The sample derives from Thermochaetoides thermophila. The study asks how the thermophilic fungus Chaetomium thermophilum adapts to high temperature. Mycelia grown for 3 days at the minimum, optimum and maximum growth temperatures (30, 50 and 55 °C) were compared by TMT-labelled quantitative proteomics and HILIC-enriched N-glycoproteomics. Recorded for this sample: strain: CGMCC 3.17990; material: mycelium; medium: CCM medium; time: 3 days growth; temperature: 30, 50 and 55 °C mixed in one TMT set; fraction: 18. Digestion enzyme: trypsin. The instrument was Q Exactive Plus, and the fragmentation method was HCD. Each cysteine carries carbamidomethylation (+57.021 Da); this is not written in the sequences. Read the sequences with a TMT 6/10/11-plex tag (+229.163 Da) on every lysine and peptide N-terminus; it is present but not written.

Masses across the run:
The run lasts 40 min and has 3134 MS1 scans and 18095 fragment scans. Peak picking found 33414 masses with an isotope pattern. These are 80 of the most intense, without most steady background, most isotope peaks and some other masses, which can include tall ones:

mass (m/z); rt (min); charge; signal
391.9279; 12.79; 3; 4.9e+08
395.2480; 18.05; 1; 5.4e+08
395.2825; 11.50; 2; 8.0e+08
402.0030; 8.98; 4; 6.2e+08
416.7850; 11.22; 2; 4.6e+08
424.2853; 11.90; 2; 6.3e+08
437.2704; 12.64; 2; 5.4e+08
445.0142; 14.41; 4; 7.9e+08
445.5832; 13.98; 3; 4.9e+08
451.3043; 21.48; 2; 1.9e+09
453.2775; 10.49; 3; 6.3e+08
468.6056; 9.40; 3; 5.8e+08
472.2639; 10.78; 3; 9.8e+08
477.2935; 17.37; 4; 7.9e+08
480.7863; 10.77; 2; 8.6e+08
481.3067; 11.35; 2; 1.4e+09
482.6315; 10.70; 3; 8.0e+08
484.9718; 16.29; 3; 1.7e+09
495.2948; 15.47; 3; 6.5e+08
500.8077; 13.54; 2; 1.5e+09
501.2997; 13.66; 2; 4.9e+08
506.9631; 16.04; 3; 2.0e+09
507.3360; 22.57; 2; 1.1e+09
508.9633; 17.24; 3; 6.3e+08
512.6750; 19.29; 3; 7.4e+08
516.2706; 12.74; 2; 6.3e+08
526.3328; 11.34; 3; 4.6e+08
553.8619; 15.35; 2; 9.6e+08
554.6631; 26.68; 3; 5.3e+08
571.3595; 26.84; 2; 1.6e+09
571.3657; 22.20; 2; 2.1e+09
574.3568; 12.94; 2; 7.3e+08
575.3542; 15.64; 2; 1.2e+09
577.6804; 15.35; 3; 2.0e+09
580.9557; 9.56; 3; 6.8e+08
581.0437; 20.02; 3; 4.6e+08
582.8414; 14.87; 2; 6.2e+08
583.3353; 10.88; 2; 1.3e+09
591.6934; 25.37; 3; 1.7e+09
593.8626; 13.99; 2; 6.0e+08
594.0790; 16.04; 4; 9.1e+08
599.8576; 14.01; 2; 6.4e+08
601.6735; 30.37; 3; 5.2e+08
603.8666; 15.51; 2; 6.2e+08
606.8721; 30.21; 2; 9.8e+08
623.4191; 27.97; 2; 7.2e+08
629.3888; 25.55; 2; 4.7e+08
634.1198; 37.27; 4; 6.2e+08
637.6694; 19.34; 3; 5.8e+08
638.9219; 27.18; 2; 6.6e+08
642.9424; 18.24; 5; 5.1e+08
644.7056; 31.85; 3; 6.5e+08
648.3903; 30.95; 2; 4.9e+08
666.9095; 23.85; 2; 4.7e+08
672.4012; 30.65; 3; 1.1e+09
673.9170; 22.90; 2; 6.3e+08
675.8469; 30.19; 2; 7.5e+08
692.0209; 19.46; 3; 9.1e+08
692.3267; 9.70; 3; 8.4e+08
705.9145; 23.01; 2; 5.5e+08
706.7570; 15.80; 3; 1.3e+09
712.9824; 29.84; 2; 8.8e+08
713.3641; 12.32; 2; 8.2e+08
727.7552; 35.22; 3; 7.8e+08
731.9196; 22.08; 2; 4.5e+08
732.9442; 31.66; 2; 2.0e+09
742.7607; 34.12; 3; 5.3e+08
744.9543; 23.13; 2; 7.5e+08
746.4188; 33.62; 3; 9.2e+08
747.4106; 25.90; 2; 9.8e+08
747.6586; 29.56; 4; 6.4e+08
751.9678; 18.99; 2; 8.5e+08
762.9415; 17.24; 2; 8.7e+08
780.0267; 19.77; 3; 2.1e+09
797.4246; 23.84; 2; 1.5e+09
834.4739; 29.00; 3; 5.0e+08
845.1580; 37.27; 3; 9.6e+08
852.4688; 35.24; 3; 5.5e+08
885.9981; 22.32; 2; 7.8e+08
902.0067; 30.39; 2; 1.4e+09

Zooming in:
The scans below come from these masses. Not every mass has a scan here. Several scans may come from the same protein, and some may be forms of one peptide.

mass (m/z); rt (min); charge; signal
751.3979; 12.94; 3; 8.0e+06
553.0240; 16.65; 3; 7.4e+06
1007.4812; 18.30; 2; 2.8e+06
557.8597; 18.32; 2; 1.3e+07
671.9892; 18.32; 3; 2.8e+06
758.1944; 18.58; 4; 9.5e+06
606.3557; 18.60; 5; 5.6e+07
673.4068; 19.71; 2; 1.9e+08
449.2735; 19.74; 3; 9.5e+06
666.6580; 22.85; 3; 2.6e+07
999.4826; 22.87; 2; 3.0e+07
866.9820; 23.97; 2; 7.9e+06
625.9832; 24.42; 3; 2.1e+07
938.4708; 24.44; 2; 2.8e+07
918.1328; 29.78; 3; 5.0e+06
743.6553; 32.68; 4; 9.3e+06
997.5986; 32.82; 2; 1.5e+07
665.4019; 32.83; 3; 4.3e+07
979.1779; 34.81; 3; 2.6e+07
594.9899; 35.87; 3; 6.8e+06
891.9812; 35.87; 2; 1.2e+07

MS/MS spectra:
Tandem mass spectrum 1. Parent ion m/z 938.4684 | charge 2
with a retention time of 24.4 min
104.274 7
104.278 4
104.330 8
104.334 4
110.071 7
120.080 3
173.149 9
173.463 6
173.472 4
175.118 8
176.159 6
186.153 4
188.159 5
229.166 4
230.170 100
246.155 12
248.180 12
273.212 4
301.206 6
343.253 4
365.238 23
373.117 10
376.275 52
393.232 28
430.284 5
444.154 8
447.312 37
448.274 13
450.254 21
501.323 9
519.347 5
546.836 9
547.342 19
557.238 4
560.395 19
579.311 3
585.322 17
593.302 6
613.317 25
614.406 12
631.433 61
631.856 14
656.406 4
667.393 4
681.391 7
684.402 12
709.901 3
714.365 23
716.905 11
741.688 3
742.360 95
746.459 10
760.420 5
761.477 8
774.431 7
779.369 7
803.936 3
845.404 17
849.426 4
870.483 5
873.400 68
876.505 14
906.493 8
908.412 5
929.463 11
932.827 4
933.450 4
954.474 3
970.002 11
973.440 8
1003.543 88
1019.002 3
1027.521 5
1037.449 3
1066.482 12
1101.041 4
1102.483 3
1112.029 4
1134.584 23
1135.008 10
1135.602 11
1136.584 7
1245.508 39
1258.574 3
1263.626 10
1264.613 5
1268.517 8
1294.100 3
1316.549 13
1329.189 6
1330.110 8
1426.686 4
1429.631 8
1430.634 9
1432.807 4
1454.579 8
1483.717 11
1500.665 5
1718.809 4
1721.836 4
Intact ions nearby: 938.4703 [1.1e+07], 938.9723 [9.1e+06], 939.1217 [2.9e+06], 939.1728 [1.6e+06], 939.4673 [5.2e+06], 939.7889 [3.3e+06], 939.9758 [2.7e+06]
Rank 1: YGYEMPCDALAK (confidence 0.99)
Identified fragments: cleaved tag at 230.170, b4 at 742.360, y7 at 1003.543, b5 at 873.400, y4 at 631.433, y1 at 376.275, b8 at 1245.508, y2 at 447.312, b1 at 393.232, b3 at 613.317, a1 at 365.238, a4 at 714.365, y8 at 1134.584, b2 at 450.254, y3 at 560.395, a5 at 845.404, a3 at 585.322, b9 at 1316.549, y4-NH3 at 614.406, prec-H2O 2+ at 929.463, y11 at 1483.717, y9 at 1263.626, int(PCD) at 373.117, y5 at 746.459, b10 isotope at 1430.634, int(PCDA) at 444.154, y6 at 906.493, b10 at 1429.631, y2-NH3 at 430.284, b11 at 1500.665, y10 at 1426.686, int(PCDAL) at 557.238

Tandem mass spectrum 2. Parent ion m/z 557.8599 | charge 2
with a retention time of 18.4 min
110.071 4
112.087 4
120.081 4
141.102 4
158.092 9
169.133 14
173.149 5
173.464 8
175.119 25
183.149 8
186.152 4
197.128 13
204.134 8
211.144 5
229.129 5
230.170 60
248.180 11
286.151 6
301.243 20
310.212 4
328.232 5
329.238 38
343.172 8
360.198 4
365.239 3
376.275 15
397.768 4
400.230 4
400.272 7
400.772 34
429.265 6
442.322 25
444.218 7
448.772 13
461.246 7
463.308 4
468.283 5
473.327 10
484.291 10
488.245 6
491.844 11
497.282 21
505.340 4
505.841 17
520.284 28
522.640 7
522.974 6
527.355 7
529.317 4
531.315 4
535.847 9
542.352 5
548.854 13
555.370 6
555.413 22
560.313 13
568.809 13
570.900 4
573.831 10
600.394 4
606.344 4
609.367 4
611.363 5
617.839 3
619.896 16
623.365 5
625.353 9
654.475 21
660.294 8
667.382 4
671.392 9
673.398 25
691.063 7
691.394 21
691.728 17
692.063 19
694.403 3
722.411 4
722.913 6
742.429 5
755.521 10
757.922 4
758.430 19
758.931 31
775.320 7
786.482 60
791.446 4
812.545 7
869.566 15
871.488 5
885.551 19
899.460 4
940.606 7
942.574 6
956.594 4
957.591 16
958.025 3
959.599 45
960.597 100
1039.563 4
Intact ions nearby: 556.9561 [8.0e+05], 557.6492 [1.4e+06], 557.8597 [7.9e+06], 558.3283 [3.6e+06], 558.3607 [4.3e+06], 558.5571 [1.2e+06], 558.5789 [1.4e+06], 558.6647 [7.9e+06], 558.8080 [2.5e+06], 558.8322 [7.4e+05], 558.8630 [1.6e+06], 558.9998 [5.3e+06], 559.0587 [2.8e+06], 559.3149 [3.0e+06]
Rank 1: VIIVTGGAR (confidence 0.99)
Identified fragments: cleaved tag at 230.170, y8 at 786.482, b1 at 329.238, y1 at 175.119, b2 at 442.322, y7 at 673.398, b4 at 654.475, a1 at 301.243, b7 at 869.566, y6 at 560.313, prec-H2O 2+ at 548.854, b5 at 755.521, y1-NH3 at 158.092, y4-NH3 at 343.172, b6 at 812.545, y5 at 461.246, b8 at 940.606, y5-NH3 at 444.218, y3-NH3 at 286.151, y2-NH3 at 229.129, y4 at 360.198, R-NH3 immonium at 112.087

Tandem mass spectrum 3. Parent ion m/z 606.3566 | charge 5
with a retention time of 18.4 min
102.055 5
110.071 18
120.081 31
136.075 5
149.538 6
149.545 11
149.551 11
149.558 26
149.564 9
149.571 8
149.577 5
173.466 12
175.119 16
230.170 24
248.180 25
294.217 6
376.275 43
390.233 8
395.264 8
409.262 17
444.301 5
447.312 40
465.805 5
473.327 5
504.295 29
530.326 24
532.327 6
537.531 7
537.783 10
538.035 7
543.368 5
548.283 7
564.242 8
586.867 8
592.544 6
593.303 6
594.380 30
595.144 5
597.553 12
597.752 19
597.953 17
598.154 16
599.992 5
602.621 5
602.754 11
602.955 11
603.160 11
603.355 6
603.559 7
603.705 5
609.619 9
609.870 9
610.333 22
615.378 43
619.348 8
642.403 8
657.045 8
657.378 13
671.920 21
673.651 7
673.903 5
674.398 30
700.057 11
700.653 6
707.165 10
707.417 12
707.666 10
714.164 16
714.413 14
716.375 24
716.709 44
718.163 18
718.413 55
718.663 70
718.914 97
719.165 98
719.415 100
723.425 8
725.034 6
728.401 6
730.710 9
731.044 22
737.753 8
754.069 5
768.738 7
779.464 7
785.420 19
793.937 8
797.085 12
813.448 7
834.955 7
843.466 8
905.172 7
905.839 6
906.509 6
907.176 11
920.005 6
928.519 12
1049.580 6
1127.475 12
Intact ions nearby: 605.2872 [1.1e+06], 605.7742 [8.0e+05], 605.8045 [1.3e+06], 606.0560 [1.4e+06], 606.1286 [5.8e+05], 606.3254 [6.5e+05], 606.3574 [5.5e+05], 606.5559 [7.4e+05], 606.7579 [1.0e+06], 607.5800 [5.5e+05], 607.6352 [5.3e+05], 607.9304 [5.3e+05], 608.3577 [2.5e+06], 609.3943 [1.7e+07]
Rank 1: KTEIEIGIVGGPRPDGKPGTYR (confidence 0.99)
Identified fragments: b7 2+ at 615.378, b15 3+ at 674.398, y7 2+ at 504.295, cleaved tag at 230.170, b5 2+ at 530.326, y9 2+ at 610.333, b8 2+ at 671.920, y13-NH3 2+ at 785.420, b3 2+ at 409.262, y1 at 175.119, y17 3+ isotope at 657.378, y16 2+ at 928.519, prec-H2O 5+ at 602.754, prec-NH3 5+ at 602.955, prec-NH3 5+ isotope at 603.160, y18 3+ at 700.057, b6 2+ at 586.867, y16 3+ at 619.348, y14 2+ at 843.466, y19 3+ at 737.753, y13 2+ at 793.937, y17 3+ at 657.045, prec-NH3 5+ 3rd isotope at 603.559, y14-NH3 2+ at 834.955, y16-NH3 2+ at 920.005, b1 2+ at 294.217, y11-NH3 2+ at 728.401, y5 at 593.303, y18 2+ at 1049.580, prec-NH3 5+ 2nd isotope at 603.355, b4 2+ at 465.805, Y immonium at 136.075, E immonium at 102.055, b13 3+ at 603.705

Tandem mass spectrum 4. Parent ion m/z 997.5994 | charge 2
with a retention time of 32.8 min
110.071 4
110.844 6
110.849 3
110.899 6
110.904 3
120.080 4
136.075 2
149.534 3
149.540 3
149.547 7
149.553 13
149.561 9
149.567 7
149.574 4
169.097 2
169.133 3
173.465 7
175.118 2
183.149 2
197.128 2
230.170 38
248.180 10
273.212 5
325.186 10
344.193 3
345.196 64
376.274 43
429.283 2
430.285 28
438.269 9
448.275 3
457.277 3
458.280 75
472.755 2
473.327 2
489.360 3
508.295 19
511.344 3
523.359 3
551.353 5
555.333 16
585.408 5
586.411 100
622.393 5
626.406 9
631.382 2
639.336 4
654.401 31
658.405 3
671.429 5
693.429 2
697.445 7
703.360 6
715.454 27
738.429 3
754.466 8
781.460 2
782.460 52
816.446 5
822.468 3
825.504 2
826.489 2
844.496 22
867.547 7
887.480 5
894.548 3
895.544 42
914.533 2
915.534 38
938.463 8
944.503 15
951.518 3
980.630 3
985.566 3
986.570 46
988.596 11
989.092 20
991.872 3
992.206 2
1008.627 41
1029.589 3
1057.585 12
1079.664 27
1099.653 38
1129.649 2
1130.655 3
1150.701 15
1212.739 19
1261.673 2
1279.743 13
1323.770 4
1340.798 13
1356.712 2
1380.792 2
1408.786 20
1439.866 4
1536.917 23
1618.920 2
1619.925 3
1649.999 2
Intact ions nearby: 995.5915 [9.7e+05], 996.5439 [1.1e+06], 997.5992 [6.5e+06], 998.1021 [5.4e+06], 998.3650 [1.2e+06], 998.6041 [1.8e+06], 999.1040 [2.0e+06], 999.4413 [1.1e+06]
Rank 1: DLPVQLLAAEEPLK (confidence 0.99)
Identified fragments: y3 at 586.411, b2 at 458.280, b1 at 345.196, b5 at 782.460, y7 at 986.570, y1 at 376.274, b6 at 895.544, b7 at 1008.627, cleaved tag at 230.170, y6 at 915.534, y8 at 1099.653, b4 at 654.401, a2 at 430.285, y4 at 715.454, b8 at 1079.664, y12 at 1536.917, y5 at 844.496, b11 at 1408.786, prec-NH3 2+ at 989.092, y9 at 1212.739, b3 at 555.333, b9 at 1150.701, b10 at 1279.743, y10 at 1340.798, prec-H2O 2+ at 988.596, int(PVQ) at 325.186, int(LPVQ) at 438.269, a4 at 626.406, a5 at 754.466, y4-H2O at 697.445, a6 at 867.547, int(PVQLLA) at 622.393, int(PVQLL) at 551.353, y11 at 1439.866, y10-NH3 at 1323.770, a7 at 980.630, int(PV-CO) at 169.133, y2 at 489.360, b13 isotope at 1619.925, y13 2+ at 825.504, y13 at 1649.999, y5-H2O at 826.489, b13 at 1618.920, int(PV) at 197.128, a11 at 1380.792

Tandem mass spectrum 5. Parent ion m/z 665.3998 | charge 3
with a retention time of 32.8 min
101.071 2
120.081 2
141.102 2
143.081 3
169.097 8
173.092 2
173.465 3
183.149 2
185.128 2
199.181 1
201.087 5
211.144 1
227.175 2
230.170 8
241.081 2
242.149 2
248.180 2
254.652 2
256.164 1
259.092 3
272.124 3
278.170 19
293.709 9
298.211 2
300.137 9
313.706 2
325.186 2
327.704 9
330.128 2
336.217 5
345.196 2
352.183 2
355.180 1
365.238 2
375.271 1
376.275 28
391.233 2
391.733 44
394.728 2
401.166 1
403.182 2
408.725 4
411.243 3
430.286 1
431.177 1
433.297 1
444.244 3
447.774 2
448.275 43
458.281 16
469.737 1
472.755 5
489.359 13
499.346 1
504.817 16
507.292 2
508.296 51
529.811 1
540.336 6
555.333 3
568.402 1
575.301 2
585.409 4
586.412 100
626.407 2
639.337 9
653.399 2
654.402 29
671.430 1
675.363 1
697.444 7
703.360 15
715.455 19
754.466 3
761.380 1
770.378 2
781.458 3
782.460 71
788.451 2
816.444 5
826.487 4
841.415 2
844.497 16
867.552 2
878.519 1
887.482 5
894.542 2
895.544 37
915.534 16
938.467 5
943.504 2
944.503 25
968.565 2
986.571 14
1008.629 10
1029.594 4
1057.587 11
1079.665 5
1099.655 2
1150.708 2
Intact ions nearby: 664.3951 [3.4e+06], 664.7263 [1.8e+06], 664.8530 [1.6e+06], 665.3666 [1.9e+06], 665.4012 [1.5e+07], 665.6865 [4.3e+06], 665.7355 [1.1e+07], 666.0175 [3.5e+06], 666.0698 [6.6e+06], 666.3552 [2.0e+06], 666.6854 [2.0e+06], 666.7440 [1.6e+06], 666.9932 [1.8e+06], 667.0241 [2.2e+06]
Same neutral mass as scan 4, at another charge and at about the same time. The peaks in common include scan 4's y1, y2, y3, y4, y5, y6, y7 and y8.
Rank 1: DLPVQLLAAEEPLK (confidence 0.99)
Identified fragments: y3 at 586.412, b5 at 782.460, b6 at 895.544, b4 at 654.402, y1 at 376.275, y4 at 715.455, b2 at 458.281, y5 at 844.497, y6 at 915.534, y7 at 986.571, y2 at 489.359, b7 at 1008.629, y3 2+ at 293.709, cleaved tag at 230.170, y4-H2O at 697.444, b8 at 1079.665, int(AE) at 201.087, y5-H2O at 826.487, int(EE) at 259.092, int(AA) at 143.081, a5 at 754.466, b3 at 555.333, int(AAE) at 272.124, int(LL) at 227.175, int(PVQ) at 325.186, int(LP-CO) at 183.149, a4 at 626.407, Q immonium at 101.071, b1 at 345.196, int(QL) at 242.149, a6 at 867.552, int(LA) at 185.128, int(LLA) at 298.211, int(AEE) at 330.128, y8 at 1099.655, b9 at 1150.708, y7-H2O at 968.565, int(AE-CO) at 173.092, int(EE-H2O) at 241.081, y3-H2O at 568.402, int(LP) at 211.144, a2 at 430.286, int(AAEE) at 401.166, int(LL-CO) at 199.181, int(LAA) at 256.164, b6-NH3 at 878.519

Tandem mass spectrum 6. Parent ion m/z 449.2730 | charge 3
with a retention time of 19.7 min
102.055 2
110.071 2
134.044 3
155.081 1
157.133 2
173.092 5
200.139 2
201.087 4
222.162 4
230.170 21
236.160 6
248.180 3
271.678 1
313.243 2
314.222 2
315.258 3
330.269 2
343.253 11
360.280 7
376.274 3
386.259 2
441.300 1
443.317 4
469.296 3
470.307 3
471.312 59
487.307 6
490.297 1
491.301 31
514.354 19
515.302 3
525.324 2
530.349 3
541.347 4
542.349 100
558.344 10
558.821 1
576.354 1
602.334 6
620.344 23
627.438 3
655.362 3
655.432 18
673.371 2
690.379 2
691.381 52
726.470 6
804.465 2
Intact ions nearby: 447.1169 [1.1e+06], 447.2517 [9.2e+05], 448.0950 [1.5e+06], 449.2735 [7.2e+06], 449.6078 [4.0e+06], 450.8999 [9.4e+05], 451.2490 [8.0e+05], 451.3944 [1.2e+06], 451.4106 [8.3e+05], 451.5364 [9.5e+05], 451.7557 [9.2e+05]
Rank 1: LQAIAEKD (confidence 0.99)
Identified fragments: b3 at 542.349, b2 at 471.312, y4 at 691.381, y2 at 491.301, y3 at 620.344, cleaved tag at 230.170, a3 at 514.354, b4 at 655.432, b1 at 343.253, int(AEK) at 558.344, y3-H2O at 602.334, b5 at 726.470, int(EK) at 487.307, int(AE-CO) at 173.092, int(AE) at 201.087, a2 at 443.317, a4 at 627.438, y1 at 134.044, int(EK-H2O) at 469.296, a1 at 315.258, y4-H2O at 673.371, E immonium at 102.055, y5 at 804.465, b3-NH3 at 525.324

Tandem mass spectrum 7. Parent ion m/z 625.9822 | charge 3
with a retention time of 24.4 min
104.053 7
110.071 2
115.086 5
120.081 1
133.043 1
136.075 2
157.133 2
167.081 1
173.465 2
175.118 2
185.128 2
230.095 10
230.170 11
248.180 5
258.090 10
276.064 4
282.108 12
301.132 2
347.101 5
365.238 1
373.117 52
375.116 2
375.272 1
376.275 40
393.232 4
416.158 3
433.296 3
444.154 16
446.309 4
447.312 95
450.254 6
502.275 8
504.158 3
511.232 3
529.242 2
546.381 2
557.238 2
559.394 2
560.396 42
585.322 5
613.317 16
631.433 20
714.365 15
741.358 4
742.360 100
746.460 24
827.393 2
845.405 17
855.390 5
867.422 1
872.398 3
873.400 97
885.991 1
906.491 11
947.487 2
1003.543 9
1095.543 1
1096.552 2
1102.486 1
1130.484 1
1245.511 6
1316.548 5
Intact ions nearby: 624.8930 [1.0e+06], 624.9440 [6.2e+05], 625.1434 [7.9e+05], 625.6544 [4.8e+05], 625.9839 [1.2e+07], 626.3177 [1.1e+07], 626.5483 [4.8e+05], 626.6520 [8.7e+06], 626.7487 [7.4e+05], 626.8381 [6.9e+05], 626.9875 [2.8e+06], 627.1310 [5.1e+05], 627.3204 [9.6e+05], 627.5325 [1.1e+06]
The same neutral mass as scan 1, in a different charge state and at about the same time. The peaks in common include that scan's b9, y1, y2, y3, y4, y5, y6 and y7.
Rank 1: YGYEMPCDALAK (confidence 0.99)
Identified fragments: b4 at 742.360, b5 at 873.400, y2 at 447.312, int(PCD) at 373.117, y3 at 560.396, y1 at 376.275, y5 at 746.460, y4 at 631.433, a5 at 845.405, int(PCDA) at 444.154, b3 at 613.317, a4 at 714.365, cleaved tag at 230.170, y6 at 906.491, int(PC-CO) at 230.095, int(PC) at 258.090, y7 at 1003.543, y7 2+ at 502.275, M immonium at 104.053, b8 at 1245.511, b2 at 450.254, int(CDA) at 347.101, b9 at 1316.548, a3 at 585.322, b5-H2O at 855.390, b1 at 393.232, int(CD) at 276.064, int(MPCD) at 504.158, int(AL-CO) at 157.133, int(PCDAL) at 557.238, int(AL) at 185.128, Y immonium at 136.075, a1 at 365.238, C(cam) immonium at 133.043, b7 at 1130.484, a7 at 1102.486

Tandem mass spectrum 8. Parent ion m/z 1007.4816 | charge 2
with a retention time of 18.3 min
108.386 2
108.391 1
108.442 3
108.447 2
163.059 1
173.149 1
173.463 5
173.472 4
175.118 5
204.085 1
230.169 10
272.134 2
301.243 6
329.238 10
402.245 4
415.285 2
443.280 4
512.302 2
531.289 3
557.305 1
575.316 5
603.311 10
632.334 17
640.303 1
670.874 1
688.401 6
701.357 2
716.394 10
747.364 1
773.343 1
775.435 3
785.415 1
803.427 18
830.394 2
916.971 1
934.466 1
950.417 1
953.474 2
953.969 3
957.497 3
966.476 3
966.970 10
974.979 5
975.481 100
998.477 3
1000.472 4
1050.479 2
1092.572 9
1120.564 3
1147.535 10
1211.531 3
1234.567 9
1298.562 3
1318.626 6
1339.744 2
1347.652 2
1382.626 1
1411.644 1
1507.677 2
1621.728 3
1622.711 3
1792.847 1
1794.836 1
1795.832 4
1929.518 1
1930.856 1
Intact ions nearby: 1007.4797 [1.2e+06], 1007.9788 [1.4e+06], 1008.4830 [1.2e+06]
Rank 1: VNCISPGYM[+15.9949]DTELNR (confidence 0.99)
Identified fragments: prec-CH4SO 2+ at 975.481, b5 at 803.427, y5 at 632.334, cleaved tag at 230.169, b3 at 603.311, y10-CH4SO at 1147.535, b1 at 329.238, b4 at 716.394, y11-CH4SO at 1234.567, a8 at 1092.572, a1 at 301.243, a4 at 688.401, b10-CH4SO at 1318.626, y1 at 175.118, a3 at 575.316, b2 at 443.280, y3 at 402.245, b7 at 957.497, y14-CH4SO at 1621.728, b8 at 1120.564, a5 at 775.435, y10 at 1211.531, y4 at 531.289, prec-H2O 2+ at 998.477, y11 at 1298.562, y13-CH4SO at 1507.677, y12-CH4SO at 1347.652, a2 at 415.285, y2-NH3 at 272.134, y9-CH4SO at 1050.479, y7-CH4SO at 830.394, b5-H2O at 785.415, y6 at 747.364, b10 at 1382.626, y12 at 1411.644

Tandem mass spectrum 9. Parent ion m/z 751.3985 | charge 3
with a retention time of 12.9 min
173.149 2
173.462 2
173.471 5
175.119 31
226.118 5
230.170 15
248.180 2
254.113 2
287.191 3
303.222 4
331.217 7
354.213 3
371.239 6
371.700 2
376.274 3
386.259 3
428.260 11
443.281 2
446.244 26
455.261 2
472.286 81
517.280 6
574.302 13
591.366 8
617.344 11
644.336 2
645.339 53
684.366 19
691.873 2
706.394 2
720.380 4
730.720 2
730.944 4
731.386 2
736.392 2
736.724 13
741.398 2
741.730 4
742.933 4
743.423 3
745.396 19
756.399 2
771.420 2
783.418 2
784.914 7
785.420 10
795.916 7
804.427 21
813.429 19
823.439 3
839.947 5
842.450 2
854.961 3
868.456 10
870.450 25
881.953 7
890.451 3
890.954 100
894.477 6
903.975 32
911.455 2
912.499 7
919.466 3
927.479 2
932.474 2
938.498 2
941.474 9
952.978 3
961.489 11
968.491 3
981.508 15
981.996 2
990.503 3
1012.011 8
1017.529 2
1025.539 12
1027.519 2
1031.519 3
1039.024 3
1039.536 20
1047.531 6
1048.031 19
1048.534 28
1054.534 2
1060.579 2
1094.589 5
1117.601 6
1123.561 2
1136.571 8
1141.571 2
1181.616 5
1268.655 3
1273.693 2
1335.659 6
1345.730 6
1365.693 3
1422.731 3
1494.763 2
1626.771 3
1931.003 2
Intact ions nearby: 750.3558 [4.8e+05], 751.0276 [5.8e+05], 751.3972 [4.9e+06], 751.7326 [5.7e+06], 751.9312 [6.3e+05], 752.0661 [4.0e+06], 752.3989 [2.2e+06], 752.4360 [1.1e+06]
Rank 1: TDAGAPAGPSSLSARPDTPVR (confidence 0.99)
Identified fragments: b17 2+ at 890.954, y4 at 472.286, b5 at 645.339, y19 2+ at 903.975, y1 at 175.119, b2 at 446.244, b8 at 870.450, y16 2+ at 804.427, b20 2+ at 1039.536, prec-H2O 3+ at 745.396, y6 at 684.366, b7 at 813.429, cleaved tag at 230.170, y9-NH3 at 981.508, b4 at 574.302, a5 at 617.344, y20 2+ at 961.489, int(LSAR) at 428.260, b15 2+ isotope at 785.420, y18 2+ at 868.456, b18 2+ at 941.474, b1 at 331.217, b15 2+ at 784.914, y16-NH3 2+ at 795.916, b17-H2O 2+ at 881.953, y3 at 371.239, b3 at 517.280, y8-NH3 at 894.477, y11-NH3 at 1181.616, y17 2+ at 839.947, y10-NH3 at 1094.589, int(GAP) at 226.118, a1 at 303.222, y14 2+ at 720.380, y3-NH3 at 354.213, y7-NH3 at 823.439, y20-NH3 2+ at 952.978, y12-NH3 at 1268.655, y14-NH3 at 1422.731, y13 2+ at 691.873, a8 at 842.450, b11 at 1141.571, y4-NH3 at 455.261, b11-H2O at 1123.561, b18-H2O 2+ at 932.474, b10 at 1054.534

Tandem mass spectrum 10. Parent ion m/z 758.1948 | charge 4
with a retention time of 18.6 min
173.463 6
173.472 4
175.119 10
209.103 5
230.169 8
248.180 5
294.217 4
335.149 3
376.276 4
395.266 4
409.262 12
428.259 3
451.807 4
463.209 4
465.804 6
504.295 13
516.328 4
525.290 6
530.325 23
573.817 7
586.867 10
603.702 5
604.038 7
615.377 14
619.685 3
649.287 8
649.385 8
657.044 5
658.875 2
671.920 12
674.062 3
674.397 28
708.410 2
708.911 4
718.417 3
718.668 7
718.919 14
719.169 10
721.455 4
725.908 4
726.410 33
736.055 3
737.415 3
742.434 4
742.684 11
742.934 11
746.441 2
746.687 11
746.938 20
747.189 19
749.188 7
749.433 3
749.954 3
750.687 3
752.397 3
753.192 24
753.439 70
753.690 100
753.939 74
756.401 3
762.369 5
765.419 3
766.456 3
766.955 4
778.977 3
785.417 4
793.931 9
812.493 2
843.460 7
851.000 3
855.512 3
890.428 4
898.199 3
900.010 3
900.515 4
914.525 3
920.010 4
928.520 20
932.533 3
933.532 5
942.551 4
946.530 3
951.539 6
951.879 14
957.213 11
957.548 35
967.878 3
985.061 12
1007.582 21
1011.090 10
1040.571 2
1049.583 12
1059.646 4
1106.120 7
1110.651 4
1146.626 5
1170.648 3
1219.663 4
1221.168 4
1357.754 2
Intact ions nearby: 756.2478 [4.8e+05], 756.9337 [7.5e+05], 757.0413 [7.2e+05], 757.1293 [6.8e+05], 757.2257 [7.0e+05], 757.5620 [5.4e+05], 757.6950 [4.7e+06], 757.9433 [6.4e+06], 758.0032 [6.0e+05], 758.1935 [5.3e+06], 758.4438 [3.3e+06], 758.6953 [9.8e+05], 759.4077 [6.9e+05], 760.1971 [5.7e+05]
Rank 1: KTEIEIGIVGGPRPDGKPGTYR isolated at M+2 (confidence 0.99)
Identified fragments: prec-NH3 4+ isotope at 753.690, prec-NH3 4+ 2nd isotope at 753.939, prec-NH3 4+ at 753.439, b15 3+ at 674.397, prec-H2O 4+ at 753.192, b5 2+ at 530.325, y7 at 1007.582, y16 2+ at 928.520, b21 3+ at 951.879, b7 2+ at 615.377, y7 2+ at 504.295, y17 2+ at 985.061, b8 2+ at 671.920, y18 2+ at 1049.583, b3 2+ at 409.262, b6 2+ at 586.867, b15 2+ at 1011.090, y1 at 175.119, y13 2+ at 793.931, cleaved tag at 230.169, y14 2+ at 843.460, b13 3+ isotope at 604.038, y19 2+ at 1106.120, b4 2+ at 465.804, y6-NH3 at 933.532, b13 3+ at 603.702, y17 3+ at 657.044, y21 2+ at 1221.168, b9 2+ at 721.455, y15 2+ isotope at 900.515, b5 at 1059.646, y13-NH3 2+ at 785.417, y9 at 1219.663, y16-NH3 2+ at 920.010, b1 2+ at 294.217, y20 2+ at 1170.648, y12 2+ at 765.419, y15 2+ at 900.010, y18-H2O 2+ at 1040.571, b17 3+ at 812.493, y10-H2O at 1357.754

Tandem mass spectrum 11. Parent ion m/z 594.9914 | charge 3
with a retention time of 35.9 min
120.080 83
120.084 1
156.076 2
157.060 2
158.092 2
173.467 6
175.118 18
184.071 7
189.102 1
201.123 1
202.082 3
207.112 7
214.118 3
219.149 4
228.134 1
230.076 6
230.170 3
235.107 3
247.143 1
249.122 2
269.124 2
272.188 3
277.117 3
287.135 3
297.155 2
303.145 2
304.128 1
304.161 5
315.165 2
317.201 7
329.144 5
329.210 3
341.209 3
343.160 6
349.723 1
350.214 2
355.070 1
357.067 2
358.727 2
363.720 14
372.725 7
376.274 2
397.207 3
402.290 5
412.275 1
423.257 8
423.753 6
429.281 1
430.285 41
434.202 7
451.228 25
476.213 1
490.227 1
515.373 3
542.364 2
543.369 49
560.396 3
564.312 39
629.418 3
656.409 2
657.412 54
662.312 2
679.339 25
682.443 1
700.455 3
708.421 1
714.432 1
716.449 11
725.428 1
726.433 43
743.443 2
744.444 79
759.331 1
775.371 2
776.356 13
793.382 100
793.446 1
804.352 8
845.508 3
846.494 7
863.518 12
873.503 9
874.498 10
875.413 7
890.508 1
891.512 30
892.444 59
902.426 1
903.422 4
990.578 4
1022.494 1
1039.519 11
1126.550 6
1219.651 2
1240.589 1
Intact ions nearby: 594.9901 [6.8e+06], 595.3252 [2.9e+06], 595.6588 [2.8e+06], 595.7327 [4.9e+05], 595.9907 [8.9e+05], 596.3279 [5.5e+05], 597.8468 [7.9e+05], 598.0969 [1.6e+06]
Rank 1: SILNSFVNDIFER (confidence 0.99)
Identified fragments: y6 at 793.382, F immonium at 120.080, b5 at 744.444, y7 at 892.444, b4 at 657.412, b3 at 543.369, b5-H2O at 726.433, b2 at 430.285, y4 at 564.312, b6 at 891.512, y3 at 451.228, y5 at 679.339, y1 at 175.118, y6-NH3 at 776.356, a6 at 863.518, y8 at 1039.519, a5 at 716.449, b6-H2O at 873.503, y3-NH3 at 434.202, int(SF-CO) at 207.112, b1 at 317.201, int(NS-H2O) at 184.071, int(NDI) at 343.160, int(ND) at 230.076, y9 at 1126.550, a2 at 402.290, y2 at 304.161, int(VND) at 329.144, int(FV-CO) at 219.149, b7 at 990.578, int(NS) at 202.082, a4 at 629.418, int(FE) at 277.117, a3 at 515.373, cleaved tag at 230.170, int(SF) at 235.107, int(VN) at 214.118, y2-NH3 at 287.135, y6-H2O at 775.371, b9 at 1219.651, int(FE-CO) at 249.122, y5-NH3 at 662.312, y1-NH3 at 158.092, int(LNS-H2O) at 297.155, int(LNS) at 315.165, b2-H2O at 412.275, y10 at 1240.589, int(FV) at 247.143, int(NDIF) at 490.227, int(FVND) at 476.213, int(LN) at 228.134, y8-NH3 at 1022.494

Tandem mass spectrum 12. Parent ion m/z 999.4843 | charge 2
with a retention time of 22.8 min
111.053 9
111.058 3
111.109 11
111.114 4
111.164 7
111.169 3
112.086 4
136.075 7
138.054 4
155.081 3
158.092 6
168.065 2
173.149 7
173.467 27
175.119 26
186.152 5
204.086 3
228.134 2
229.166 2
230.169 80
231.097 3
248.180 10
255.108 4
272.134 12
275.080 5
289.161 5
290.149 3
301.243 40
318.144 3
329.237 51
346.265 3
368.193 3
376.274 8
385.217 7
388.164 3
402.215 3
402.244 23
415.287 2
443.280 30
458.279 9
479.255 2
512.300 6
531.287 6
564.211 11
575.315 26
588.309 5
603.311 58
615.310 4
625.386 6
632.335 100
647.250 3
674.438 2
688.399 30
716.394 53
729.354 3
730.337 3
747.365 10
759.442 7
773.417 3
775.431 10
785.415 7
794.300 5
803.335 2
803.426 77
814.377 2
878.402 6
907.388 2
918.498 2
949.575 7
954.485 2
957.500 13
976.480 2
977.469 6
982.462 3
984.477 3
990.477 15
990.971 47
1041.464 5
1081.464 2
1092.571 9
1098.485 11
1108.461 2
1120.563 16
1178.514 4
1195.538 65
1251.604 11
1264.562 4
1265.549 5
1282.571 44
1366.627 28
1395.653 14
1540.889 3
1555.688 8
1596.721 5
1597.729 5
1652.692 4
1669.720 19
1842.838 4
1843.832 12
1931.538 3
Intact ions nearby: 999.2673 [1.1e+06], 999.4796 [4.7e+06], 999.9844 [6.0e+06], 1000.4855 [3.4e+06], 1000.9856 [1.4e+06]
Against scan 8, the neutral mass is about 15.99 Da lighter. Shared peaks include scan 8's b5, b7, b8, y1, y3, y4, y5 and y6. Shifted by that mass: scan 8's b10 to 1366.627, y10 to 1195.538, y11 to 1282.571, y12 to 1395.653.
Rank 1: VNCISPGYMDTELNR (confidence 0.99)
Identified fragments: y5 at 632.335, cleaved tag at 230.169, b5 at 803.426, y10 at 1195.538, b3 at 603.311, b4 at 716.394, b1 at 329.237, prec-NH3 2+ at 990.971, y11 at 1282.571, a1 at 301.243, a4 at 688.399, b2 at 443.280, b10 at 1366.627, y1 at 175.119, a3 at 575.315, y3 at 402.244, y14 at 1669.720, b8 at 1120.563, prec-H2O 2+ at 990.477, y12 at 1395.653, b7 at 957.500, y2-NH3 at 272.134, b9 at 1251.604, int(PGYMD) at 564.211, y9 at 1098.485, a5 at 775.431, y6 at 747.365, a8 at 1092.571, y13 at 1555.688, Y immonium at 136.075, y3-NH3 at 385.217, b5-H2O at 785.415, y7 at 878.402, y1-NH3 at 158.092, y4 at 531.287, int(NC) at 275.080, b12 isotope at 1597.729, y11-NH3 at 1265.549, y2 at 289.161, y8 at 1041.464, b12 at 1596.721, y10-NH3 at 1178.514, y5-NH3 at 615.310, R-NH3 immonium at 112.086, y14-NH3 at 1652.692, y11-H2O at 1264.562, int(PG) at 155.081, y6-NH3 at 730.337, int(PGY) at 318.144, int(NCI) at 388.164, y6-H2O at 729.354, int(TE) at 231.097, a2 at 415.287, int(LN) at 228.134, y9-NH3 at 1081.464

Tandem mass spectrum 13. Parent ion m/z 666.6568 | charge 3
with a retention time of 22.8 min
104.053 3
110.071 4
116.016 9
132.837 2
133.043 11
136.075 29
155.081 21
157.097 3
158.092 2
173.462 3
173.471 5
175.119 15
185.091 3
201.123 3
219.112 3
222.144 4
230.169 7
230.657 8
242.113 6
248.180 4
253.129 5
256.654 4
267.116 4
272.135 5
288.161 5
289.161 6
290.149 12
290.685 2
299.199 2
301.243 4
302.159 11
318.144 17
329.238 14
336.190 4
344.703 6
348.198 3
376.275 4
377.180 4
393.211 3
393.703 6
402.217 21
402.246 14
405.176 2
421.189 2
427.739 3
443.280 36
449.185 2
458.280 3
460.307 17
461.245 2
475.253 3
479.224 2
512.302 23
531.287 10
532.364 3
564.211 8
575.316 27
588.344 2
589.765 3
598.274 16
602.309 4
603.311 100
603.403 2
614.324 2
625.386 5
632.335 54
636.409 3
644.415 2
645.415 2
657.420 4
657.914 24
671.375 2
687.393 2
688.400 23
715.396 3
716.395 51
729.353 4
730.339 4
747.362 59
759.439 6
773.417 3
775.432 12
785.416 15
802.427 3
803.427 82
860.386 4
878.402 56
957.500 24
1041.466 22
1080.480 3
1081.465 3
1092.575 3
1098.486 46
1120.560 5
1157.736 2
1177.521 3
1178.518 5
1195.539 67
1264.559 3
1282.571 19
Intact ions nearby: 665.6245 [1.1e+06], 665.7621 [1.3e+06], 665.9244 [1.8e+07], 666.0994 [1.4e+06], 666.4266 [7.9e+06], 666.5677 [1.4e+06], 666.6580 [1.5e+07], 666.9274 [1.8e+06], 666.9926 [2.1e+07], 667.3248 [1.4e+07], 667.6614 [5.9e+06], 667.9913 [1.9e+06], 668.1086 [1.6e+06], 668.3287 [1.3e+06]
Same neutral mass as scan 12, at another charge and at about the same time. Shared peaks include that scan's y4, y5, y6, y7, y8, y9, y10 and y11.
Rank 1: VNCISPGYMDTELNR (confidence 0.99)
Identified fragments: b3 at 603.311, b5 at 803.427, y10 at 1195.539, y6 at 747.362, y7 at 878.402, y5 at 632.335, b4 at 716.395, y9 at 1098.486, b2 at 443.280, Y immonium at 136.075, a3 at 575.316, b7 at 957.500, a4 at 688.400, y8 at 1041.466, int(PG) at 155.081, y11 at 1282.571, int(PGY) at 318.144, y10 2+ at 598.274, y1 at 175.119, b5-H2O at 785.416, y3 at 402.246, b1 at 329.238, a5 at 775.432, C(cam) immonium at 133.043, y4 at 531.287, int(PGYMD) at 564.211, cleaved tag at 230.169, y2 at 289.161, int(SPG) at 242.113, y2-NH3 at 272.135, y10-NH3 at 1178.518, b8 at 1120.560, y6-NH3 at 730.339, y6-H2O at 729.353, a1 at 301.243, y7-H2O at 860.386, int(SP) at 185.091, y10-H2O at 1177.521, a8 at 1092.575, int(SP-CO) at 157.097, M immonium at 104.053, y9-H2O at 1080.480, y10-NH3 2+ at 589.765, int(IS) at 201.123, y9-NH3 at 1081.465, y11-H2O at 1264.559, y1-NH3 at 158.092, int(SPGY) at 405.176, int(PGYM) at 449.185, y5-H2O at 614.324

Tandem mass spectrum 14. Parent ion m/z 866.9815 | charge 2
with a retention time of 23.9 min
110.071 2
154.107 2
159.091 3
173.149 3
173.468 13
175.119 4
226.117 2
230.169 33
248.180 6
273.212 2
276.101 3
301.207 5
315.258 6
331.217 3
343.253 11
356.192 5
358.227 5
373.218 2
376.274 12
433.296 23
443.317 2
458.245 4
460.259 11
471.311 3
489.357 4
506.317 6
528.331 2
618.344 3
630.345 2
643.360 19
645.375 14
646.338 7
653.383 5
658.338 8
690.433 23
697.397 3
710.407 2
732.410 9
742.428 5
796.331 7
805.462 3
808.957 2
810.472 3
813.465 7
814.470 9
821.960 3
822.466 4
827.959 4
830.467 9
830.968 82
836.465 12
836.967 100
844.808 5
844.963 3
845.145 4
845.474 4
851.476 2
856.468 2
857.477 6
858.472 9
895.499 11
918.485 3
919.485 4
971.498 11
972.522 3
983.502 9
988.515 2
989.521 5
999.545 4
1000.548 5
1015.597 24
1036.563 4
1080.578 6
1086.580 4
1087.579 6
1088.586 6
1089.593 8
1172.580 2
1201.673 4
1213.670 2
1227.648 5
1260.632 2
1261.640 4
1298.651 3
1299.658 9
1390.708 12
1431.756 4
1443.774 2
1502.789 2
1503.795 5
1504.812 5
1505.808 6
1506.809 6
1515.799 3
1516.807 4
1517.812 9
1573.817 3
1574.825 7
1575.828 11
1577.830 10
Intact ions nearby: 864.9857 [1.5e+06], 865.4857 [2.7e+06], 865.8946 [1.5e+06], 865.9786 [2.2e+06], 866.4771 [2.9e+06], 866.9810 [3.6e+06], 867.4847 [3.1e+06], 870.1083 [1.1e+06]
Rank 1: IYFGQPTPVGAPTR (confidence 0.90)
Identified fragments: cleaved tag at 230.169, y13 at 1390.708, b1 at 343.253, y9 at 895.499, prec-NH3 2+ at 858.472, b2 at 506.317, y11 at 1080.578, a1 at 315.258, b3 at 653.383, y3-NH3 at 356.192, y12 at 1227.648, y1 at 175.119, b6-NH3 isotope at 919.485, b7 at 1036.563, b6-NH3 at 918.485, y7 at 697.397, b4 at 710.407, y3 at 373.218
Further peaks fit a co-eluting peptide: AGIGDVAWSPDGK, 2+, precursor 865.98. Ions: b2 at 358.227, y1 at 376.274, y2 at 433.296, b3 at 471.311, b4 at 528.331, b5 at 643.360, y4 at 645.375, y5 at 732.410, b6 at 742.428, b7 at 813.465, y7 at 989.521, b8 at 999.545, b9 at 1086.580, y8 at 1088.586, y10 at 1260.632, b11 at 1298.651

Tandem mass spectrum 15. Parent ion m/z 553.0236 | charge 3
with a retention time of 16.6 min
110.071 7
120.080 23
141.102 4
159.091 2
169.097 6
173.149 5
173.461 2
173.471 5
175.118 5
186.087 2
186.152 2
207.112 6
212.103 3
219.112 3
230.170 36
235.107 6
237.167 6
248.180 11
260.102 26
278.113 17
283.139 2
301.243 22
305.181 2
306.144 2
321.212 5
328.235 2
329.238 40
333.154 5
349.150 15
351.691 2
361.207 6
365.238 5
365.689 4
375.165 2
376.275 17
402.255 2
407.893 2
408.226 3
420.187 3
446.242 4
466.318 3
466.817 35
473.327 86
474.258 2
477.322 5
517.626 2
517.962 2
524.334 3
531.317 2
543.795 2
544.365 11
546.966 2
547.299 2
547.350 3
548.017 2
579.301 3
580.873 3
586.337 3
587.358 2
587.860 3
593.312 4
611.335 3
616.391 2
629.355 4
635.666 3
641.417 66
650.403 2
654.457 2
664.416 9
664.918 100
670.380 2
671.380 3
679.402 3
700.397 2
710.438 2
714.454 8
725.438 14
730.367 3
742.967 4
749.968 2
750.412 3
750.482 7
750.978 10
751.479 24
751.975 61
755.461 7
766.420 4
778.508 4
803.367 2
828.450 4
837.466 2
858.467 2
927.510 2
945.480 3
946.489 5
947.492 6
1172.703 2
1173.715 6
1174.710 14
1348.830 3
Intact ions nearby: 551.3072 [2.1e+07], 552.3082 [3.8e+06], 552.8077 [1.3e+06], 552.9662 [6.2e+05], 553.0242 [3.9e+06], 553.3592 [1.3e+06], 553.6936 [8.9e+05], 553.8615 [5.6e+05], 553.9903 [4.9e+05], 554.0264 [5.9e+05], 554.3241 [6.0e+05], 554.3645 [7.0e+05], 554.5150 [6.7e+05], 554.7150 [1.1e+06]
Rank 1: VPALDAQKK (confidence 0.99)
Identified fragments: y8 2+ at 664.918, b1 at 329.238, cleaved tag at 230.170, y4 2+ at 466.817, a1 at 301.243, y1 at 376.275, b5 at 725.438, y6 2+ at 580.873, prec-NH3 3+ at 547.350, y5 2+ at 524.334, y7 2+ at 616.391

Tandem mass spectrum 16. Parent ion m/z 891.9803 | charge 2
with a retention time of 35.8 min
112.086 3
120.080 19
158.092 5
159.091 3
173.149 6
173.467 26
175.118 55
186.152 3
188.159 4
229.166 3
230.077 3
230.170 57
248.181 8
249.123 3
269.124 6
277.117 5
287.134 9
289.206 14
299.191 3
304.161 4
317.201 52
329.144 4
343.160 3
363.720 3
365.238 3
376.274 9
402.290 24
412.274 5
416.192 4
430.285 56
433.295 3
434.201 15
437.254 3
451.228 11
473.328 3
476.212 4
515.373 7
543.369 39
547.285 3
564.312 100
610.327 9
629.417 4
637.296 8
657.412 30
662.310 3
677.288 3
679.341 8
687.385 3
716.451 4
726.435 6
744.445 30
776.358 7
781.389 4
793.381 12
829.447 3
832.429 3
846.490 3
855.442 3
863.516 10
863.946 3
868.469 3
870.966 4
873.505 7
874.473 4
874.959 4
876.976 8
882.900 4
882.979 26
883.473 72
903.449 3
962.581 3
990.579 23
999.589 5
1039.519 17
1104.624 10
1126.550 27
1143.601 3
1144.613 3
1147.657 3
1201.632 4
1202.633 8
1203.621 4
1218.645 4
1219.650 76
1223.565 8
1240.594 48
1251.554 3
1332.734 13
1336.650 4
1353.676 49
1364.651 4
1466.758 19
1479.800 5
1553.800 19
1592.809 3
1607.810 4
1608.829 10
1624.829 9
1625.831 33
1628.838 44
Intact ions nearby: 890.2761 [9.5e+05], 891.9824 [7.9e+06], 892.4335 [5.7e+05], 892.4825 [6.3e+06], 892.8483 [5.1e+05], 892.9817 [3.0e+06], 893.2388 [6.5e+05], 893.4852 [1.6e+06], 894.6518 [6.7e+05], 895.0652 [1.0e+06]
Same neutral mass as scan 11, at another charge and at about the same time. The peaks in common include that scan's y2, y3, y4, y5, y6, y8, y9 and y10.
Rank 1: SILNSFVNDIFER (confidence 0.99)
Identified fragments: y4 at 564.312, b9 at 1219.650, prec-NH3 2+ at 883.473, cleaved tag at 230.170, b2 at 430.285, y1 at 175.118, b1 at 317.201, y11 at 1353.676, y10 at 1240.594, b3 at 543.369, b4 at 657.412, b5 at 744.445, y9 at 1126.550, prec-H2O 2+ at 882.979, a2 at 402.290, b7 at 990.579, y12 at 1466.758, F immonium at 120.080, y8 at 1039.519, y3-NH3 at 434.201, a1 at 289.206, b10 at 1332.734, y6 at 793.381, y3 at 451.228, b12 at 1608.829, b8 at 1104.624, y2-NH3 at 287.134, y5 at 679.341, y10-NH3 at 1223.565, a3 at 515.373, y6-NH3 at 776.358, b6-H2O at 873.505, b5-H2O at 726.435, b11 at 1479.800, int(FE) at 277.117, y1-NH3 at 158.092, b2-H2O at 412.274, int(VND) at 329.144, a5 at 716.451, y2 at 304.161, int(FVND) at 476.212, y11-NH3 at 1336.650, a4 at 629.417, b9-H2O at 1201.632, int(FE-CO) at 249.123, int(NDI) at 343.160, R-NH3 immonium at 112.086, int(ND) at 230.077, y4-NH3 at 547.285, a7 at 962.581, y5-NH3 at 662.310

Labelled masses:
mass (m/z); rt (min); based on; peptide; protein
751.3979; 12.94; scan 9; TDAGAPAGPSSLSARPDTPVR; Putative calcium ion binding protein (G0S1Y0)
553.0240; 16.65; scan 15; VPALDAQKK; Uncharacterized protein (G0S908)
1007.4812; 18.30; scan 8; VNCISPGYM[+15.9949]DTELNR; Uncharacterized protein (G0S908)
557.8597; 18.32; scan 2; VIIVTGGAR; Uncharacterized protein (G0S908)
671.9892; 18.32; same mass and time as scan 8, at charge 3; VNCISPGYM[+15.9949]DTELNR; Uncharacterized protein (G0S908)
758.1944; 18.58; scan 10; KTEIEIGIVGGPRPDGKPGTYR isolated at M+2; Proteasome alpha-type subunits domain-containing protein (G0SEJ0)
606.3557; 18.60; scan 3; KTEIEIGIVGGPRPDGKPGTYR; Proteasome alpha-type subunits domain-containing protein (G0SEJ0)
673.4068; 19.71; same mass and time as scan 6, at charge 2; LQAIAEKD; Proteasome alpha-type subunits domain-containing protein (G0SEJ0)
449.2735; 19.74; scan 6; LQAIAEKD; Proteasome alpha-type subunits domain-containing protein (G0SEJ0)
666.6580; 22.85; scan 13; VNCISPGYMDTELNR; Uncharacterized protein (G0S908)
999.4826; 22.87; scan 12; VNCISPGYMDTELNR; Uncharacterized protein (G0S908)
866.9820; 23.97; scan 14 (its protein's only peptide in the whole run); IYFGQPTPVGAPTR; Putative calcineurin-binding protein (G0S253) (rests on one peptide)
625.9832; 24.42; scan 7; YGYEMPCDALAK; Proteasome alpha-type subunits domain-containing protein (G0SEJ0)
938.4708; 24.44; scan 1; YGYEMPCDALAK; Proteasome alpha-type subunits domain-containing protein (G0SEJ0)
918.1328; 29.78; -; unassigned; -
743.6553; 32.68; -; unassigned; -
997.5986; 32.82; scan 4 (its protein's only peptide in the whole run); DLPVQLLAAEEPLK; Oligosaccharyltransferase subunit-like protein (G0SCA6) (rests on one peptide)
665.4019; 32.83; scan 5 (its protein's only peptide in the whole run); DLPVQLLAAEEPLK; Oligosaccharyltransferase subunit-like protein (G0SCA6) (rests on one peptide)
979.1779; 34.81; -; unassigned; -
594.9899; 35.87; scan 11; SILNSFVNDIFER; Histone H2B (G0SAY2)
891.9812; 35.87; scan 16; SILNSFVNDIFER; Histone H2B (G0SAY2)

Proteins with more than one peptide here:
- Scans 1, 3, 6, 7 and 10: 3 peptides of Proteasome alpha-type subunits domain-containing protein (CTHT_0063920, G0SEJ0, Chaetomium thermophilum). These scans cover residues 103-114, 212-233 and 247-254 of its 254 residues.
- Scans 2, 8, 12, 13 and 15: 3 peptides of Uncharacterized protein (CTHT_0044120, G0S908, Chaetomium thermophilum). These scans cover residues 87-95 and 265-288 of its 334 residues.